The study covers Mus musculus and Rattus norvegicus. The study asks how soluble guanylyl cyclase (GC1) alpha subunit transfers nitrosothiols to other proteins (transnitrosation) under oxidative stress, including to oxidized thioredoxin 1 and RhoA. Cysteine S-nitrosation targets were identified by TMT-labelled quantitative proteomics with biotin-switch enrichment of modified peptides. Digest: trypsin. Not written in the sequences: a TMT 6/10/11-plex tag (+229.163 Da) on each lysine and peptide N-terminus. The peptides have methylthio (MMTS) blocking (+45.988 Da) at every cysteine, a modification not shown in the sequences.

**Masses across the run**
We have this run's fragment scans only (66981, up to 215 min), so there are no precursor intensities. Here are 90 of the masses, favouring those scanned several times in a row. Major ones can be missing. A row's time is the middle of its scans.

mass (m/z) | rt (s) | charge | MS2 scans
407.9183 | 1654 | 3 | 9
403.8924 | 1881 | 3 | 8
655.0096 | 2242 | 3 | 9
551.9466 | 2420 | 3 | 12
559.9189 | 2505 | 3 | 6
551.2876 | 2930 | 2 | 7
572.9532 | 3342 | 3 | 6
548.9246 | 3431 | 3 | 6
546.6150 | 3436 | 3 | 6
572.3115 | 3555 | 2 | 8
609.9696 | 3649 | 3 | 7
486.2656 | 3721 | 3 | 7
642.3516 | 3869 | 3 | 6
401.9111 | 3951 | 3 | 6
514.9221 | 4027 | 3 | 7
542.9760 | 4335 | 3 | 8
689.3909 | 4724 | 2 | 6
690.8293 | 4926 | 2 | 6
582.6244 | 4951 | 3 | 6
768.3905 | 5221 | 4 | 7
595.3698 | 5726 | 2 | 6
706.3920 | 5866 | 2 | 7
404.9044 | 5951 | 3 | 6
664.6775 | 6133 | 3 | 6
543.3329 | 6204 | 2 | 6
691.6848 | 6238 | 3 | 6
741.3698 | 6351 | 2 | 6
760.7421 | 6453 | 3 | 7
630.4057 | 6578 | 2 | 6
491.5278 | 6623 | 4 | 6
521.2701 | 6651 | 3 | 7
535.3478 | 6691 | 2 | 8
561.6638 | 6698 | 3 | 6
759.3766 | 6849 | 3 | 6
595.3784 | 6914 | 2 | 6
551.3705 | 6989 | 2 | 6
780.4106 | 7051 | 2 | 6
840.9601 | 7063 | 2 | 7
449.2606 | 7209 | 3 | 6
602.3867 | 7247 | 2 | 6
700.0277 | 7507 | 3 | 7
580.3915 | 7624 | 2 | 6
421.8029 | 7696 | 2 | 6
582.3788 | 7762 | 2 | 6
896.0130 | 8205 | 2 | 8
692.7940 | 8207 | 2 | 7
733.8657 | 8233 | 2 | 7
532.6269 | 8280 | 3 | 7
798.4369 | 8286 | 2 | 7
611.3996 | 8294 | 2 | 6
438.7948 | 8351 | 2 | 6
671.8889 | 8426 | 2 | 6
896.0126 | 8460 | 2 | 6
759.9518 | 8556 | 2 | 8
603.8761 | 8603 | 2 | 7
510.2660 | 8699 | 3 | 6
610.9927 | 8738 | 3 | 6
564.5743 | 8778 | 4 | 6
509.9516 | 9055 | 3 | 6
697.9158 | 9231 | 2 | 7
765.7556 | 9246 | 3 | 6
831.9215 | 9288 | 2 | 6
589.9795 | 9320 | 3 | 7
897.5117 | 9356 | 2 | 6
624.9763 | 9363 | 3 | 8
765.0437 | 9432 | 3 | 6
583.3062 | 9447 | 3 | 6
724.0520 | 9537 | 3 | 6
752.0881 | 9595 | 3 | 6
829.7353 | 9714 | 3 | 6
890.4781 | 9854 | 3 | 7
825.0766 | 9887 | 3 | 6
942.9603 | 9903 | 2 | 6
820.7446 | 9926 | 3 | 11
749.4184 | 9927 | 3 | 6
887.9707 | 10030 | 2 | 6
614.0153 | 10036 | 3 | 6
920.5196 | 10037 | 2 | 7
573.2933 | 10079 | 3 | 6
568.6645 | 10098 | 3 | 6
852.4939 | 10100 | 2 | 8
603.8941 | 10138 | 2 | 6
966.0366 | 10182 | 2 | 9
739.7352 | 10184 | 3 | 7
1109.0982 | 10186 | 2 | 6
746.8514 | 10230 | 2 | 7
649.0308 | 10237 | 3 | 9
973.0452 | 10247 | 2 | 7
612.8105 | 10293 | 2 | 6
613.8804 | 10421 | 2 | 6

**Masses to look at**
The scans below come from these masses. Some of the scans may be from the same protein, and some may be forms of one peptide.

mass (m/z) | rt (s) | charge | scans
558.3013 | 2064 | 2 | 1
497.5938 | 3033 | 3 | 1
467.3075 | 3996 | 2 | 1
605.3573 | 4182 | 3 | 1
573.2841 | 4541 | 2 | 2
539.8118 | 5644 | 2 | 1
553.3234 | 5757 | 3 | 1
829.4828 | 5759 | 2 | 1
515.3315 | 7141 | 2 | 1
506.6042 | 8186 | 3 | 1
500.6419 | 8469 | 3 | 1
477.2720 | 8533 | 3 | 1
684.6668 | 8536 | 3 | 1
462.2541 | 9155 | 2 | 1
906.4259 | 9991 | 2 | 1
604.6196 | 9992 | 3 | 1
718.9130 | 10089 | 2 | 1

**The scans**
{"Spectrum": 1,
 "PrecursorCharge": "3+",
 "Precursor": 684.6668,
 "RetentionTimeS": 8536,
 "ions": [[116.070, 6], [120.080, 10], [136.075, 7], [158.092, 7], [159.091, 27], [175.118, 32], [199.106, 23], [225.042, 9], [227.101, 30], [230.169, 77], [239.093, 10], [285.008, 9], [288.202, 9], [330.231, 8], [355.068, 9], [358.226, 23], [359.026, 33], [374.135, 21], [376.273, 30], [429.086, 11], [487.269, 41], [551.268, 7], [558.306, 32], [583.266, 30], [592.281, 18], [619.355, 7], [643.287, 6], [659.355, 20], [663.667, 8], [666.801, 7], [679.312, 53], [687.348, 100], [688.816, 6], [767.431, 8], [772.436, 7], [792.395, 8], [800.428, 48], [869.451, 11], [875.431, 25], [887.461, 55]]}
Possible identities:
1. QEAELSPEM(ox)ISSGSWR, 99%
Peaks accounted for: 175.12 is y1, 592.28 is y5, 679.31 is y6, 792.40 is y7, 583.27 is y10^2, 358.23 is b1, 487.27 is b2, 558.31 is b3, 687.35 is b4, 800.43 is b5, 887.46 is b6, 158.09 is y1-NH3, 875.43 is y8-CH4SO, 551.27 is y10-CH4SO^2, 869.45 is b6-H2O, 330.23 is a1, 659.36 is a4, 772.44 is a5, 199.11 is int(PE-CO), 227.10 is int(PE), 374.14 is int(PEM(ox)), 159.09 is immonium W, 230.17 is whole tag

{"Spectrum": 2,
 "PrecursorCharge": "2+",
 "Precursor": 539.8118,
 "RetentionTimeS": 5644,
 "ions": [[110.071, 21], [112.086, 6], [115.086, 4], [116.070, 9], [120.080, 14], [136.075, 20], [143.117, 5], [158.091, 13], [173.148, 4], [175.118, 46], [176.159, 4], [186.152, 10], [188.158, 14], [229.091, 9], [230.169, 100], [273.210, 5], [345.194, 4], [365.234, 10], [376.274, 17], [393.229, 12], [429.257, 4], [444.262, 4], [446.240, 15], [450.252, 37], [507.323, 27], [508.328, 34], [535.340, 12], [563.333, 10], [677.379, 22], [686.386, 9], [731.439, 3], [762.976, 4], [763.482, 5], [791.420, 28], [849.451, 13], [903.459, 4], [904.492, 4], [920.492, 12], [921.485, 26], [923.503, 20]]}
Possible identities:
1. YGINNIR, 99%
Peaks accounted for: 175.12 is y1, 686.39 is y6, 393.23 is b1, 450.25 is b2, 563.33 is b3, 677.38 is b4, 791.42 is b5, 904.49 is b6, 158.09 is y1-NH3, 365.23 is a1, 535.34 is a3, 112.09 is immonium R-NH3, 136.08 is immonium Y, 230.17 is whole tag

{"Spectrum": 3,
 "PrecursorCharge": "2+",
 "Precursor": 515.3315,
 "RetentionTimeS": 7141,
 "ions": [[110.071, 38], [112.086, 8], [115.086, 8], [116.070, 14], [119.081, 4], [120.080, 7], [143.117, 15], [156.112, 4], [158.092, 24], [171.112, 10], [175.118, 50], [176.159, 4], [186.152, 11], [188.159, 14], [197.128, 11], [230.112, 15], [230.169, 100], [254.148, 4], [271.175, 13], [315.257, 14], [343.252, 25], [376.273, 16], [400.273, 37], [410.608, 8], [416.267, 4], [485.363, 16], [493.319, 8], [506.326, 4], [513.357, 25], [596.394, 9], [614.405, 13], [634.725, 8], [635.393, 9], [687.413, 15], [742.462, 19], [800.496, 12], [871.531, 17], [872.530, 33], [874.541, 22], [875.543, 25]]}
Possible identities:
1. LGITQLR, 90%
Peaks accounted for: 175.12 is y1, 687.41 is y6, 343.25 is b1, 400.27 is b2, 513.36 is b3, 614.41 is b4, 742.46 is b5, 158.09 is y1-NH3, 271.18 is y2-NH3, 596.39 is b4-H2O, 315.26 is a1, 485.36 is a3, 506.33 is parent-H2O^2, 112.09 is immonium R-NH3, 230.17 is whole tag

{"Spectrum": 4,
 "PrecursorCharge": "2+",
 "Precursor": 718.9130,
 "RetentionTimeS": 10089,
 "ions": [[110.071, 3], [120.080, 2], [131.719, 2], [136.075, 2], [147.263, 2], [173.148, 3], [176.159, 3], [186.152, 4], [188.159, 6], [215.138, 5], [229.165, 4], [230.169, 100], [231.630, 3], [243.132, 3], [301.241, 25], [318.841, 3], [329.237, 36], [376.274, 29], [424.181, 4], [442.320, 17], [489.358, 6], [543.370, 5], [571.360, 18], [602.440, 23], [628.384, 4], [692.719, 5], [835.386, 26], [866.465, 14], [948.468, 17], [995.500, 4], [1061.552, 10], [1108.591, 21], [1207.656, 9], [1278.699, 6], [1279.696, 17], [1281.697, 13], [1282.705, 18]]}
Possible identities:
1. VLECDIIK, 99%
Peaks accounted for: 376.27 is y1, 489.36 is y2, 602.44 is y3, 866.47 is y5, 995.50 is y6, 1108.59 is y7, 329.24 is b1, 442.32 is b2, 571.36 is b3, 835.39 is b5, 948.47 is b6, 1061.55 is b7, 301.24 is a1, 543.37 is a3, 215.14 is int(LE-CO), 243.13 is int(LE), 230.17 is whole tag

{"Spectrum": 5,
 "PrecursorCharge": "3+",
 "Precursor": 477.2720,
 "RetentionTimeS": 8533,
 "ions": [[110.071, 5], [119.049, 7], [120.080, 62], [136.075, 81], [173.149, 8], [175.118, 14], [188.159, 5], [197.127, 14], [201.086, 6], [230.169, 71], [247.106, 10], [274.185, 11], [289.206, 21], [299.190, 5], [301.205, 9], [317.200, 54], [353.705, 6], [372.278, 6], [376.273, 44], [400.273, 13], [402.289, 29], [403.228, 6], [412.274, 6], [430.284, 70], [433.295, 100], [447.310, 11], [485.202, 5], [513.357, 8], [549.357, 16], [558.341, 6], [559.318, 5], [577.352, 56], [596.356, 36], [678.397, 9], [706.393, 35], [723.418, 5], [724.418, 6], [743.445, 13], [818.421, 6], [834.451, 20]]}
Possible identities:
1. SLFEQYGK, 99%
Peaks accounted for: 376.27 is y1, 433.30 is y2, 596.36 is y3, 724.42 is y4, 317.20 is b1, 430.28 is b2, 577.35 is b3, 706.39 is b4, 834.45 is b5, 412.27 is b2-H2O, 289.21 is a1, 402.29 is a2, 549.36 is a3, 678.40 is a4, 120.08 is immonium F, 136.08 is immonium Y, 230.17 is whole tag

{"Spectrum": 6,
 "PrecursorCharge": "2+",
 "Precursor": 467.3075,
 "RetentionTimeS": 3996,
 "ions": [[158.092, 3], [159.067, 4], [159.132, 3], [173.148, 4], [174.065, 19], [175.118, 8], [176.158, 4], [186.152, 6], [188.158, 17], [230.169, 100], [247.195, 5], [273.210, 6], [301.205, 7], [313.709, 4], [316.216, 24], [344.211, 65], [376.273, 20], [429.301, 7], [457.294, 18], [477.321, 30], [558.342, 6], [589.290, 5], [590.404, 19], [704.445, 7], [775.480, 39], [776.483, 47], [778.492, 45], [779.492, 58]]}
Possible identities: unidentified

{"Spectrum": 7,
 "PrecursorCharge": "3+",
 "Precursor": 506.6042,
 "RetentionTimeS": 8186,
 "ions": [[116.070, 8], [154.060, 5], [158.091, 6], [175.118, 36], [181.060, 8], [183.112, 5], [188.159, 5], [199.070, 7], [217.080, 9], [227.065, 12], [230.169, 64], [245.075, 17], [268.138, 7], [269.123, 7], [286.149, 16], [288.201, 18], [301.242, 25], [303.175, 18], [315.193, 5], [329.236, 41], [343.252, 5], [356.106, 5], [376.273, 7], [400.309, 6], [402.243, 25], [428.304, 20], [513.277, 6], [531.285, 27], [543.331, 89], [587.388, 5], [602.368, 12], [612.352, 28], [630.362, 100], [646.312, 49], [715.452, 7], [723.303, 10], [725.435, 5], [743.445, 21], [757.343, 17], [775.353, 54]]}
Possible identities:
1. VVDSIEDEVQR, 99%
Peaks accounted for: 175.12 is y1, 303.18 is y2, 402.24 is y3, 531.29 is y4, 646.31 is y5, 775.35 is y6, 329.24 is b1, 428.30 is b2, 543.33 is b3, 630.36 is b4, 743.45 is b5, 158.09 is y1-NH3, 286.15 is y2-NH3, 513.28 is y4-H2O, 757.34 is y6-H2O, 612.35 is b4-H2O, 725.44 is b5-H2O, 301.24 is a1, 400.31 is a2, 602.37 is a4, 715.45 is a5, 217.08 is int(ED-CO), 227.07 is int(ED-H2O), 245.08 is int(ED), 230.17 is whole tag

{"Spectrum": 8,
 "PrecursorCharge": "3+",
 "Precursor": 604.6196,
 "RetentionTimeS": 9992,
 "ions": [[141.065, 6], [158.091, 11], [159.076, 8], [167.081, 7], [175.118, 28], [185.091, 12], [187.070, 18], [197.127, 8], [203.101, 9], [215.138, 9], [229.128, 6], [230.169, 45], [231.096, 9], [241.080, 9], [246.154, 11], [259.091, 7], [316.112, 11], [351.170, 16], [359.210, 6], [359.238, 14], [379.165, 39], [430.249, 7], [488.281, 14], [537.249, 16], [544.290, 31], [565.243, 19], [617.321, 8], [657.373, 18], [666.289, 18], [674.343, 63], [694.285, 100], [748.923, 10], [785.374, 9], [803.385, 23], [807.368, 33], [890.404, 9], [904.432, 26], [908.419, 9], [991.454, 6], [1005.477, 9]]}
Possible identities:
1. CWELTTEGEEIAR, 99%
Peaks accounted for: 175.12 is y1, 246.15 is y2, 359.24 is y3, 488.28 is y4, 617.32 is y5, 674.34 is y6, 803.39 is y7, 904.43 is y8, 1005.48 is y9, 379.17 is b1, 565.24 is b2, 694.29 is b3, 807.37 is b4, 908.42 is b5, 158.09 is y1-NH3, 229.13 is y2-NH3, 785.37 is y7-H2O, 890.40 is b5-H2O, 991.45 is b6-H2O, 351.17 is a1, 537.25 is a2, 666.29 is a3, 159.08 is int(EG-CO), 185.09 is int(TT-H2O), 187.07 is int(EG), 197.13 is int(LT-H2O), 203.10 is int(TT), 215.14 is int(LT), 231.10 is int(TE), 241.08 is int(EE-H2O), 259.09 is int(EE), 316.11 is int(EGE), 230.17 is whole tag

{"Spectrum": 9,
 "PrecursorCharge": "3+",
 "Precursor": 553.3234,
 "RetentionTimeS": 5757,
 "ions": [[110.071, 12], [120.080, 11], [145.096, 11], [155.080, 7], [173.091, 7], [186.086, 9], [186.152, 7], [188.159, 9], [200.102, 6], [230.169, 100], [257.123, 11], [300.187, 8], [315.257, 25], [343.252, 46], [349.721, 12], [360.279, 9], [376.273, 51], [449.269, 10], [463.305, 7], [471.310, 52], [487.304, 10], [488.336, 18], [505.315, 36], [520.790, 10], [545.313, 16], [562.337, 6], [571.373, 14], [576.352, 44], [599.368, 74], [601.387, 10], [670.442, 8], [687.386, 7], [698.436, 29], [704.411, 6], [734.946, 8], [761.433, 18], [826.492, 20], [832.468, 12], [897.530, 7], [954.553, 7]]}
Possible identities:
1. LQQVQAGQAEK, 99%
Peaks accounted for: 376.27 is y1, 505.32 is y2, 576.35 is y3, 704.41 is y4, 761.43 is y5, 832.47 is y6, 343.25 is b1, 471.31 is b2, 599.37 is b3, 698.44 is b4, 826.49 is b5, 897.53 is b6, 954.55 is b7, 487.30 is y2-H2O, 687.39 is y4-NH3, 315.26 is a1, 571.37 is a3, 670.44 is a4, 186.09 is int(GQ), 200.10 is int(QA), 257.12 is int(QQ), 230.17 is whole tag

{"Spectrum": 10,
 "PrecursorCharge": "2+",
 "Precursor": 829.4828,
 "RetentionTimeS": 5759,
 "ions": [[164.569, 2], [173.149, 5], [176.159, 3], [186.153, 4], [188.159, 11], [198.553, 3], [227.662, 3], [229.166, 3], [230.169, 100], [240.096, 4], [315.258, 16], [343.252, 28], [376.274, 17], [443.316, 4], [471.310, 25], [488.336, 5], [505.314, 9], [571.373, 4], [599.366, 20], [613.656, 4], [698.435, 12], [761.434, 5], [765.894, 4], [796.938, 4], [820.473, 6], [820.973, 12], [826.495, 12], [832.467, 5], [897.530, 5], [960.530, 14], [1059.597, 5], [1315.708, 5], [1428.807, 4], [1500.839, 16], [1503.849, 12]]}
The same neutral mass as scan 9, in a different charge state and at about the same time. The peaks in common include that scan's b3, b4, b5, b6, y1, y2, y5 and y6.
Possible identities:
1. LQQVQAGQAEK, 99%
Peaks accounted for: 376.27 is y1, 505.31 is y2, 761.43 is y5, 832.47 is y6, 960.53 is y7, 1059.60 is y8, 1315.71 is y10, 343.25 is b1, 471.31 is b2, 599.37 is b3, 698.44 is b4, 826.50 is b5, 897.53 is b6, 315.26 is a1, 443.32 is a2, 571.37 is a3, 820.47 is parent-H2O^2, 820.97 is parent-NH3^2, 230.17 is whole tag

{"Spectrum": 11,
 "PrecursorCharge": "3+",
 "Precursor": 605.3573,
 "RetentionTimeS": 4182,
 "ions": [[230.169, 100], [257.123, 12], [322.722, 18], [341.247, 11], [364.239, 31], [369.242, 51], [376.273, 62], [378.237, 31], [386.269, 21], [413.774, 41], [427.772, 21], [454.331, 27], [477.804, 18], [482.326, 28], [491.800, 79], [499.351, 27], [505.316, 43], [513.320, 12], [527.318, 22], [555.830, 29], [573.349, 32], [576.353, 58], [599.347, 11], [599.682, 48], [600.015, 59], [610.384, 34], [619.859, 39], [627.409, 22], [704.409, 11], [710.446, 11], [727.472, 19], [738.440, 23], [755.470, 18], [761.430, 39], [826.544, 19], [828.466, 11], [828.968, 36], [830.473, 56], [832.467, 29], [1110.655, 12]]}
Relative to scan 10, this peptide measures about 156.10 Da heavier. Recurring here: scan 10's y1, y2, y5 and y6. Shifted by that mass: scan 10's b1 to 499.35 (b2 here), b2 to 627.41 (b3 here), b3 to 755.47 (b4 here).
Possible identities:
1. RLQQVQAGQAEK, 99%
Peaks accounted for: 376.27 is y1, 505.32 is y2, 576.35 is y3, 704.41 is y4, 761.43 is y5, 832.47 is y6, 386.27 is b1, 499.35 is b2, 627.41 is b3, 755.47 is b4, 378.24 is b4^2, 427.77 is b5^2, 491.80 is b6^2, 527.32 is b7^2, 1110.66 is b8, 555.83 is b8^2, 619.86 is b9^2, 482.33 is b2-NH3, 610.38 is b3-NH3, 738.44 is b4-NH3, 727.47 is a4, 599.35 is parent-H2O^3, 599.68 is parent-NH3^3, 257.12 is int(QQ), 230.17 is whole tag, 600.02 is parent-NH3^3+i

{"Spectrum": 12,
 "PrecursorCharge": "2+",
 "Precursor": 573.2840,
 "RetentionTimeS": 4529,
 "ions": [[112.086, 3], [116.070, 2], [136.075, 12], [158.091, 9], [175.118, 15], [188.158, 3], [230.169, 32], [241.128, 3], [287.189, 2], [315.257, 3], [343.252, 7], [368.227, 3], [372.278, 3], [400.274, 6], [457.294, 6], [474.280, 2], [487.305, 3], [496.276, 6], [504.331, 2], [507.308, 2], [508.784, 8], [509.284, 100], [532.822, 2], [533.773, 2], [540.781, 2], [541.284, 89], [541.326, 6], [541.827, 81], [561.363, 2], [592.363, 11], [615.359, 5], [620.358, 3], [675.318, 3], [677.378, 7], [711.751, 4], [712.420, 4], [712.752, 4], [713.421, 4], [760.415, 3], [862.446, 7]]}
Possible identities:
1. LGGYGM(ox)M(ox)R, 99%
Peaks accounted for: 175.12 is y1, 343.25 is b1, 400.27 is b2, 457.29 is b3, 620.36 is b4, 677.38 is b5, 158.09 is y1-NH3, 760.42 is b6-CH4SO, 315.26 is a1, 372.28 is a2, 592.36 is a4, 541.28 is parent-CH4SO^2, 112.09 is immonium R-NH3, 136.08 is immonium Y, 230.17 is whole tag

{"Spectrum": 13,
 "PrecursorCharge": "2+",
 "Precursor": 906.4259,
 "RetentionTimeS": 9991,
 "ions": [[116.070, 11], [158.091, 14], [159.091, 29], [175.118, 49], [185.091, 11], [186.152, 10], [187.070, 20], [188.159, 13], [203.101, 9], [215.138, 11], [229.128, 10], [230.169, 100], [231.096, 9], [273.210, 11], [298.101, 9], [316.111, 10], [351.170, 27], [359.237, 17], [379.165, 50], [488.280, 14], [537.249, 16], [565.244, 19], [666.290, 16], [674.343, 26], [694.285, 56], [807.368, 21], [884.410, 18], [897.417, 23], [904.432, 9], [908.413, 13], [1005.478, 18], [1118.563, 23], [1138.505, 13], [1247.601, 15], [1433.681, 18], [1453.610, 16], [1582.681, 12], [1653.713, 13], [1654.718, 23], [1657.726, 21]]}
Same neutral mass as scan 8, at another charge and at about the same time. The peaks in common include that scan's b4, b5, y1, y3, y4, y6, y8 and y9.
Possible identities:
1. CWELTTEGEEIAR, 99%
Peaks accounted for: 175.12 is y1, 359.24 is y3, 488.28 is y4, 674.34 is y6, 904.43 is y8, 1005.48 is y9, 1118.56 is y10, 1247.60 is y11, 1433.68 is y12, 379.17 is b1, 565.24 is b2, 694.29 is b3, 807.37 is b4, 908.41 is b5, 1138.51 is b7, 1453.61 is b10, 158.09 is y1-NH3, 229.13 is y2-NH3, 351.17 is a1, 537.25 is a2, 666.29 is a3, 897.42 is parent-H2O^2, 185.09 is int(TT-H2O), 187.07 is int(EG), 203.10 is int(TT), 215.14 is int(LT), 231.10 is int(TE), 298.10 is int(EGE-H2O), 316.11 is int(EGE), 159.09 is immonium W, 230.17 is whole tag

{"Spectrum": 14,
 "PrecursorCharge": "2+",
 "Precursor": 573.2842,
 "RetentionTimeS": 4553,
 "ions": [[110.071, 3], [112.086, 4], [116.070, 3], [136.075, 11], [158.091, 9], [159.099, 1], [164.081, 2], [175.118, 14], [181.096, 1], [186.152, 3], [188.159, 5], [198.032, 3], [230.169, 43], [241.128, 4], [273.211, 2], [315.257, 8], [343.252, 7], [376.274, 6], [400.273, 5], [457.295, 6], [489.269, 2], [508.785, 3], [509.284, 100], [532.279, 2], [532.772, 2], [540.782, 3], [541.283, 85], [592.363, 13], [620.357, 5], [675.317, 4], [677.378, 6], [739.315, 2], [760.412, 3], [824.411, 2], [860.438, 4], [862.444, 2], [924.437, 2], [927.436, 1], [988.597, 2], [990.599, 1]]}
The same precursor as scan 12 and at about the same time. The peaks in common include scan 12's b1, b2, b3, b4, b5 and y1.
Possible identities:
1. LGGYGM(ox)M(ox)R, 99%
Peaks accounted for: 175.12 is y1, 343.25 is b1, 400.27 is b2, 457.30 is b3, 620.36 is b4, 677.38 is b5, 824.41 is b6, 158.09 is y1-NH3, 739.32 is y7-CH4SO, 760.41 is b6-CH4SO, 315.26 is a1, 592.36 is a4, 541.28 is parent-CH4SO^2, 112.09 is immonium R-NH3, 136.08 is immonium Y, 230.17 is whole tag

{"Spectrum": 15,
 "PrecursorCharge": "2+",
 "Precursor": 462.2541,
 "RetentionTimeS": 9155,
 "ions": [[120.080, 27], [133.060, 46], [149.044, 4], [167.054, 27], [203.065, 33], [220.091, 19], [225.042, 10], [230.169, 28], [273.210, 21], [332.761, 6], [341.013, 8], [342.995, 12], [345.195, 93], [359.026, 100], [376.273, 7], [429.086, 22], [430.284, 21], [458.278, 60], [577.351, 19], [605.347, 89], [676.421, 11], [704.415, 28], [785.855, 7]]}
Possible identities: no reliable match

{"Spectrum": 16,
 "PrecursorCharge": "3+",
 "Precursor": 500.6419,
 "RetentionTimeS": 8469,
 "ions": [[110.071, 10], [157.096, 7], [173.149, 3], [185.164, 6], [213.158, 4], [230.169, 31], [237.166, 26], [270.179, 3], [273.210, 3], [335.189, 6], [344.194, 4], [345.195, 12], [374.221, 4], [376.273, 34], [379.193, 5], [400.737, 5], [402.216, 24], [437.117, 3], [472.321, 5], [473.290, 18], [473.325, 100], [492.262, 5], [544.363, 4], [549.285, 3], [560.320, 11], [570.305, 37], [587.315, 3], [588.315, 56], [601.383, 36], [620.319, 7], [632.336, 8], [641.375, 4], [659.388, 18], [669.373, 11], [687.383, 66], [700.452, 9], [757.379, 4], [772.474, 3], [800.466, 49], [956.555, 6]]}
Possible identities:
1. DGVSVLVGAPK, 99%
Peaks accounted for: 376.27 is y1, 473.33 is y2, 237.17 is y2^2, 544.36 is y3, 601.38 is y4, 700.45 is y5, 345.20 is b1, 402.22 is b2, 588.32 is b4, 687.38 is b5, 800.47 is b6, 956.56 is b8, 570.31 is b4-H2O, 669.37 is b5-H2O, 374.22 is a2, 473.29 is a3, 560.32 is a4, 659.39 is a5, 772.47 is a6, 157.10 is int(GV), 185.16 is int(VL-CO), 213.16 is int(VL), 270.18 is int(LVG), 230.17 is whole tag

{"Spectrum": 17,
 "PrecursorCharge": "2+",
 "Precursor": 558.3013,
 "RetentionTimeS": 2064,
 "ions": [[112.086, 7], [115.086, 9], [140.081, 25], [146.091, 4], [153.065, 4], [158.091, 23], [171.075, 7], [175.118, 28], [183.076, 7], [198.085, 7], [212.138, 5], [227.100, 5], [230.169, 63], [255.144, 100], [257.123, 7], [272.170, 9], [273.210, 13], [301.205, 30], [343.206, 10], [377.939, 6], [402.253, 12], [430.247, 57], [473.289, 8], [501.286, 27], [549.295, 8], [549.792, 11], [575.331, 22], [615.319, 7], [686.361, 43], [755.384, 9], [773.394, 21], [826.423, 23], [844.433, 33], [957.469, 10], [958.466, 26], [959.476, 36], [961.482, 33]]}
Possible identities:
1. AEAGQSAPR, 99%
Peaks accounted for: 175.12 is y1, 272.17 is y2, 343.21 is y3, 615.32 is y6, 301.21 is b1, 430.25 is b2, 501.29 is b3, 686.36 is b5, 773.39 is b6, 844.43 is b7, 158.09 is y1-NH3, 255.14 is y2-NH3, 755.38 is b6-H2O, 826.42 is b7-H2O, 273.21 is a1, 402.25 is a2, 473.29 is a3, 549.30 is parent-H2O^2, 549.79 is parent-NH3^2, 257.12 is int(AGQ), 112.09 is immonium R-NH3, 230.17 is whole tag

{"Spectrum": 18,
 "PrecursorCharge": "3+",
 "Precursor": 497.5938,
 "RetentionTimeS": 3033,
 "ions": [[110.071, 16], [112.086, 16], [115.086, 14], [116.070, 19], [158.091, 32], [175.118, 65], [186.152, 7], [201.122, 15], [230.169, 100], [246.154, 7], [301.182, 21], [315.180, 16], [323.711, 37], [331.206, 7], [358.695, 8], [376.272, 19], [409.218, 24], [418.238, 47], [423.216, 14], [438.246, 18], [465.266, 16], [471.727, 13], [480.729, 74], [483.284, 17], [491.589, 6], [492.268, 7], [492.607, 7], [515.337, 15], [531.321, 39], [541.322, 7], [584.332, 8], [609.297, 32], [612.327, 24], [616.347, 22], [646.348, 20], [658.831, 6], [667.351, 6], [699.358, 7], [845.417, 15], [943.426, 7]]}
Possible identities:
1. RGGESEDISGVR, 99%
Peaks accounted for: 175.12 is y1, 331.21 is y3, 418.24 is y4, 531.32 is y5, 646.35 is y6, 315.18 is b4^2, 358.70 is b5^2, 845.42 is b6, 423.22 is b6^2, 480.73 is b7^2, 609.30 is b10^2, 658.83 is b11^2, 158.09 is y1-NH3, 483.28 is b3-NH3, 612.33 is b4-NH3, 699.36 is b5-NH3, 943.43 is b7-NH3, 471.73 is b7-H2O^2, 491.59 is parent-H2O^3, 201.12 is int(IS), 112.09 is immonium R-NH3, 230.17 is whole tag

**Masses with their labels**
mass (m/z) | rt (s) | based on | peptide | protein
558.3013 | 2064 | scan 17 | AEAGQSAPR | Hspbap1
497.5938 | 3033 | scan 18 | RGGESEDISGVR | Acbd5
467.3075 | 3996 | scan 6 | unlabelled | -
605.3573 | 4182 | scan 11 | RLQQVQAGQAEK | Farsa
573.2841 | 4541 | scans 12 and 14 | LGGYGM(ox)M(ox)R | Mt-nd4
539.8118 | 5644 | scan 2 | YGINNIR | Farsa
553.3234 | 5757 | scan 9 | LQQVQAGQAEK | Farsa
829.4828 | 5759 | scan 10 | LQQVQAGQAEK | Farsa
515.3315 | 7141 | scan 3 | LGITQLR | Farsa
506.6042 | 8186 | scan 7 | VVDSIEDEVQR | Farsa
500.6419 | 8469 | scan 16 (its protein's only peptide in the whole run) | DGVSVLVGAPK | Itga5 (rests on one peptide)
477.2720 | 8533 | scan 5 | SLFEQYGK | Rbm4b (or a close relative)
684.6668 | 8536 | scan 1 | QEAELSPEM(ox)ISSGSWR | Farsa
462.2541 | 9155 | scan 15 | unlabelled | -
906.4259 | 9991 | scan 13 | CWELTTEGEEIAR | Farsa
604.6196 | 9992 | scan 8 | CWELTTEGEEIAR | Farsa
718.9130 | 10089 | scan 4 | VLECDIIK | Rbm4b (or a close relative)

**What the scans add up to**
- Scans 1, 2, 3, 7, 8, 9, 10, 11 and 13: 7 peptides of Phenylalanine--tRNA ligase alpha subunit (Farsa, Q505J8, Rattus norvegicus). These scans cover residues 60-72, 128-150, 188-203, 398-404 and 469-475 of its 508 residues.
- Scans 4 and 5: 2 peptides of RNA-binding protein 4B (Rbm4b, Q64LC9, Rattus norvegicus). These scans cover residues 20-35 of its 357 residues. Each could also come from a close relative.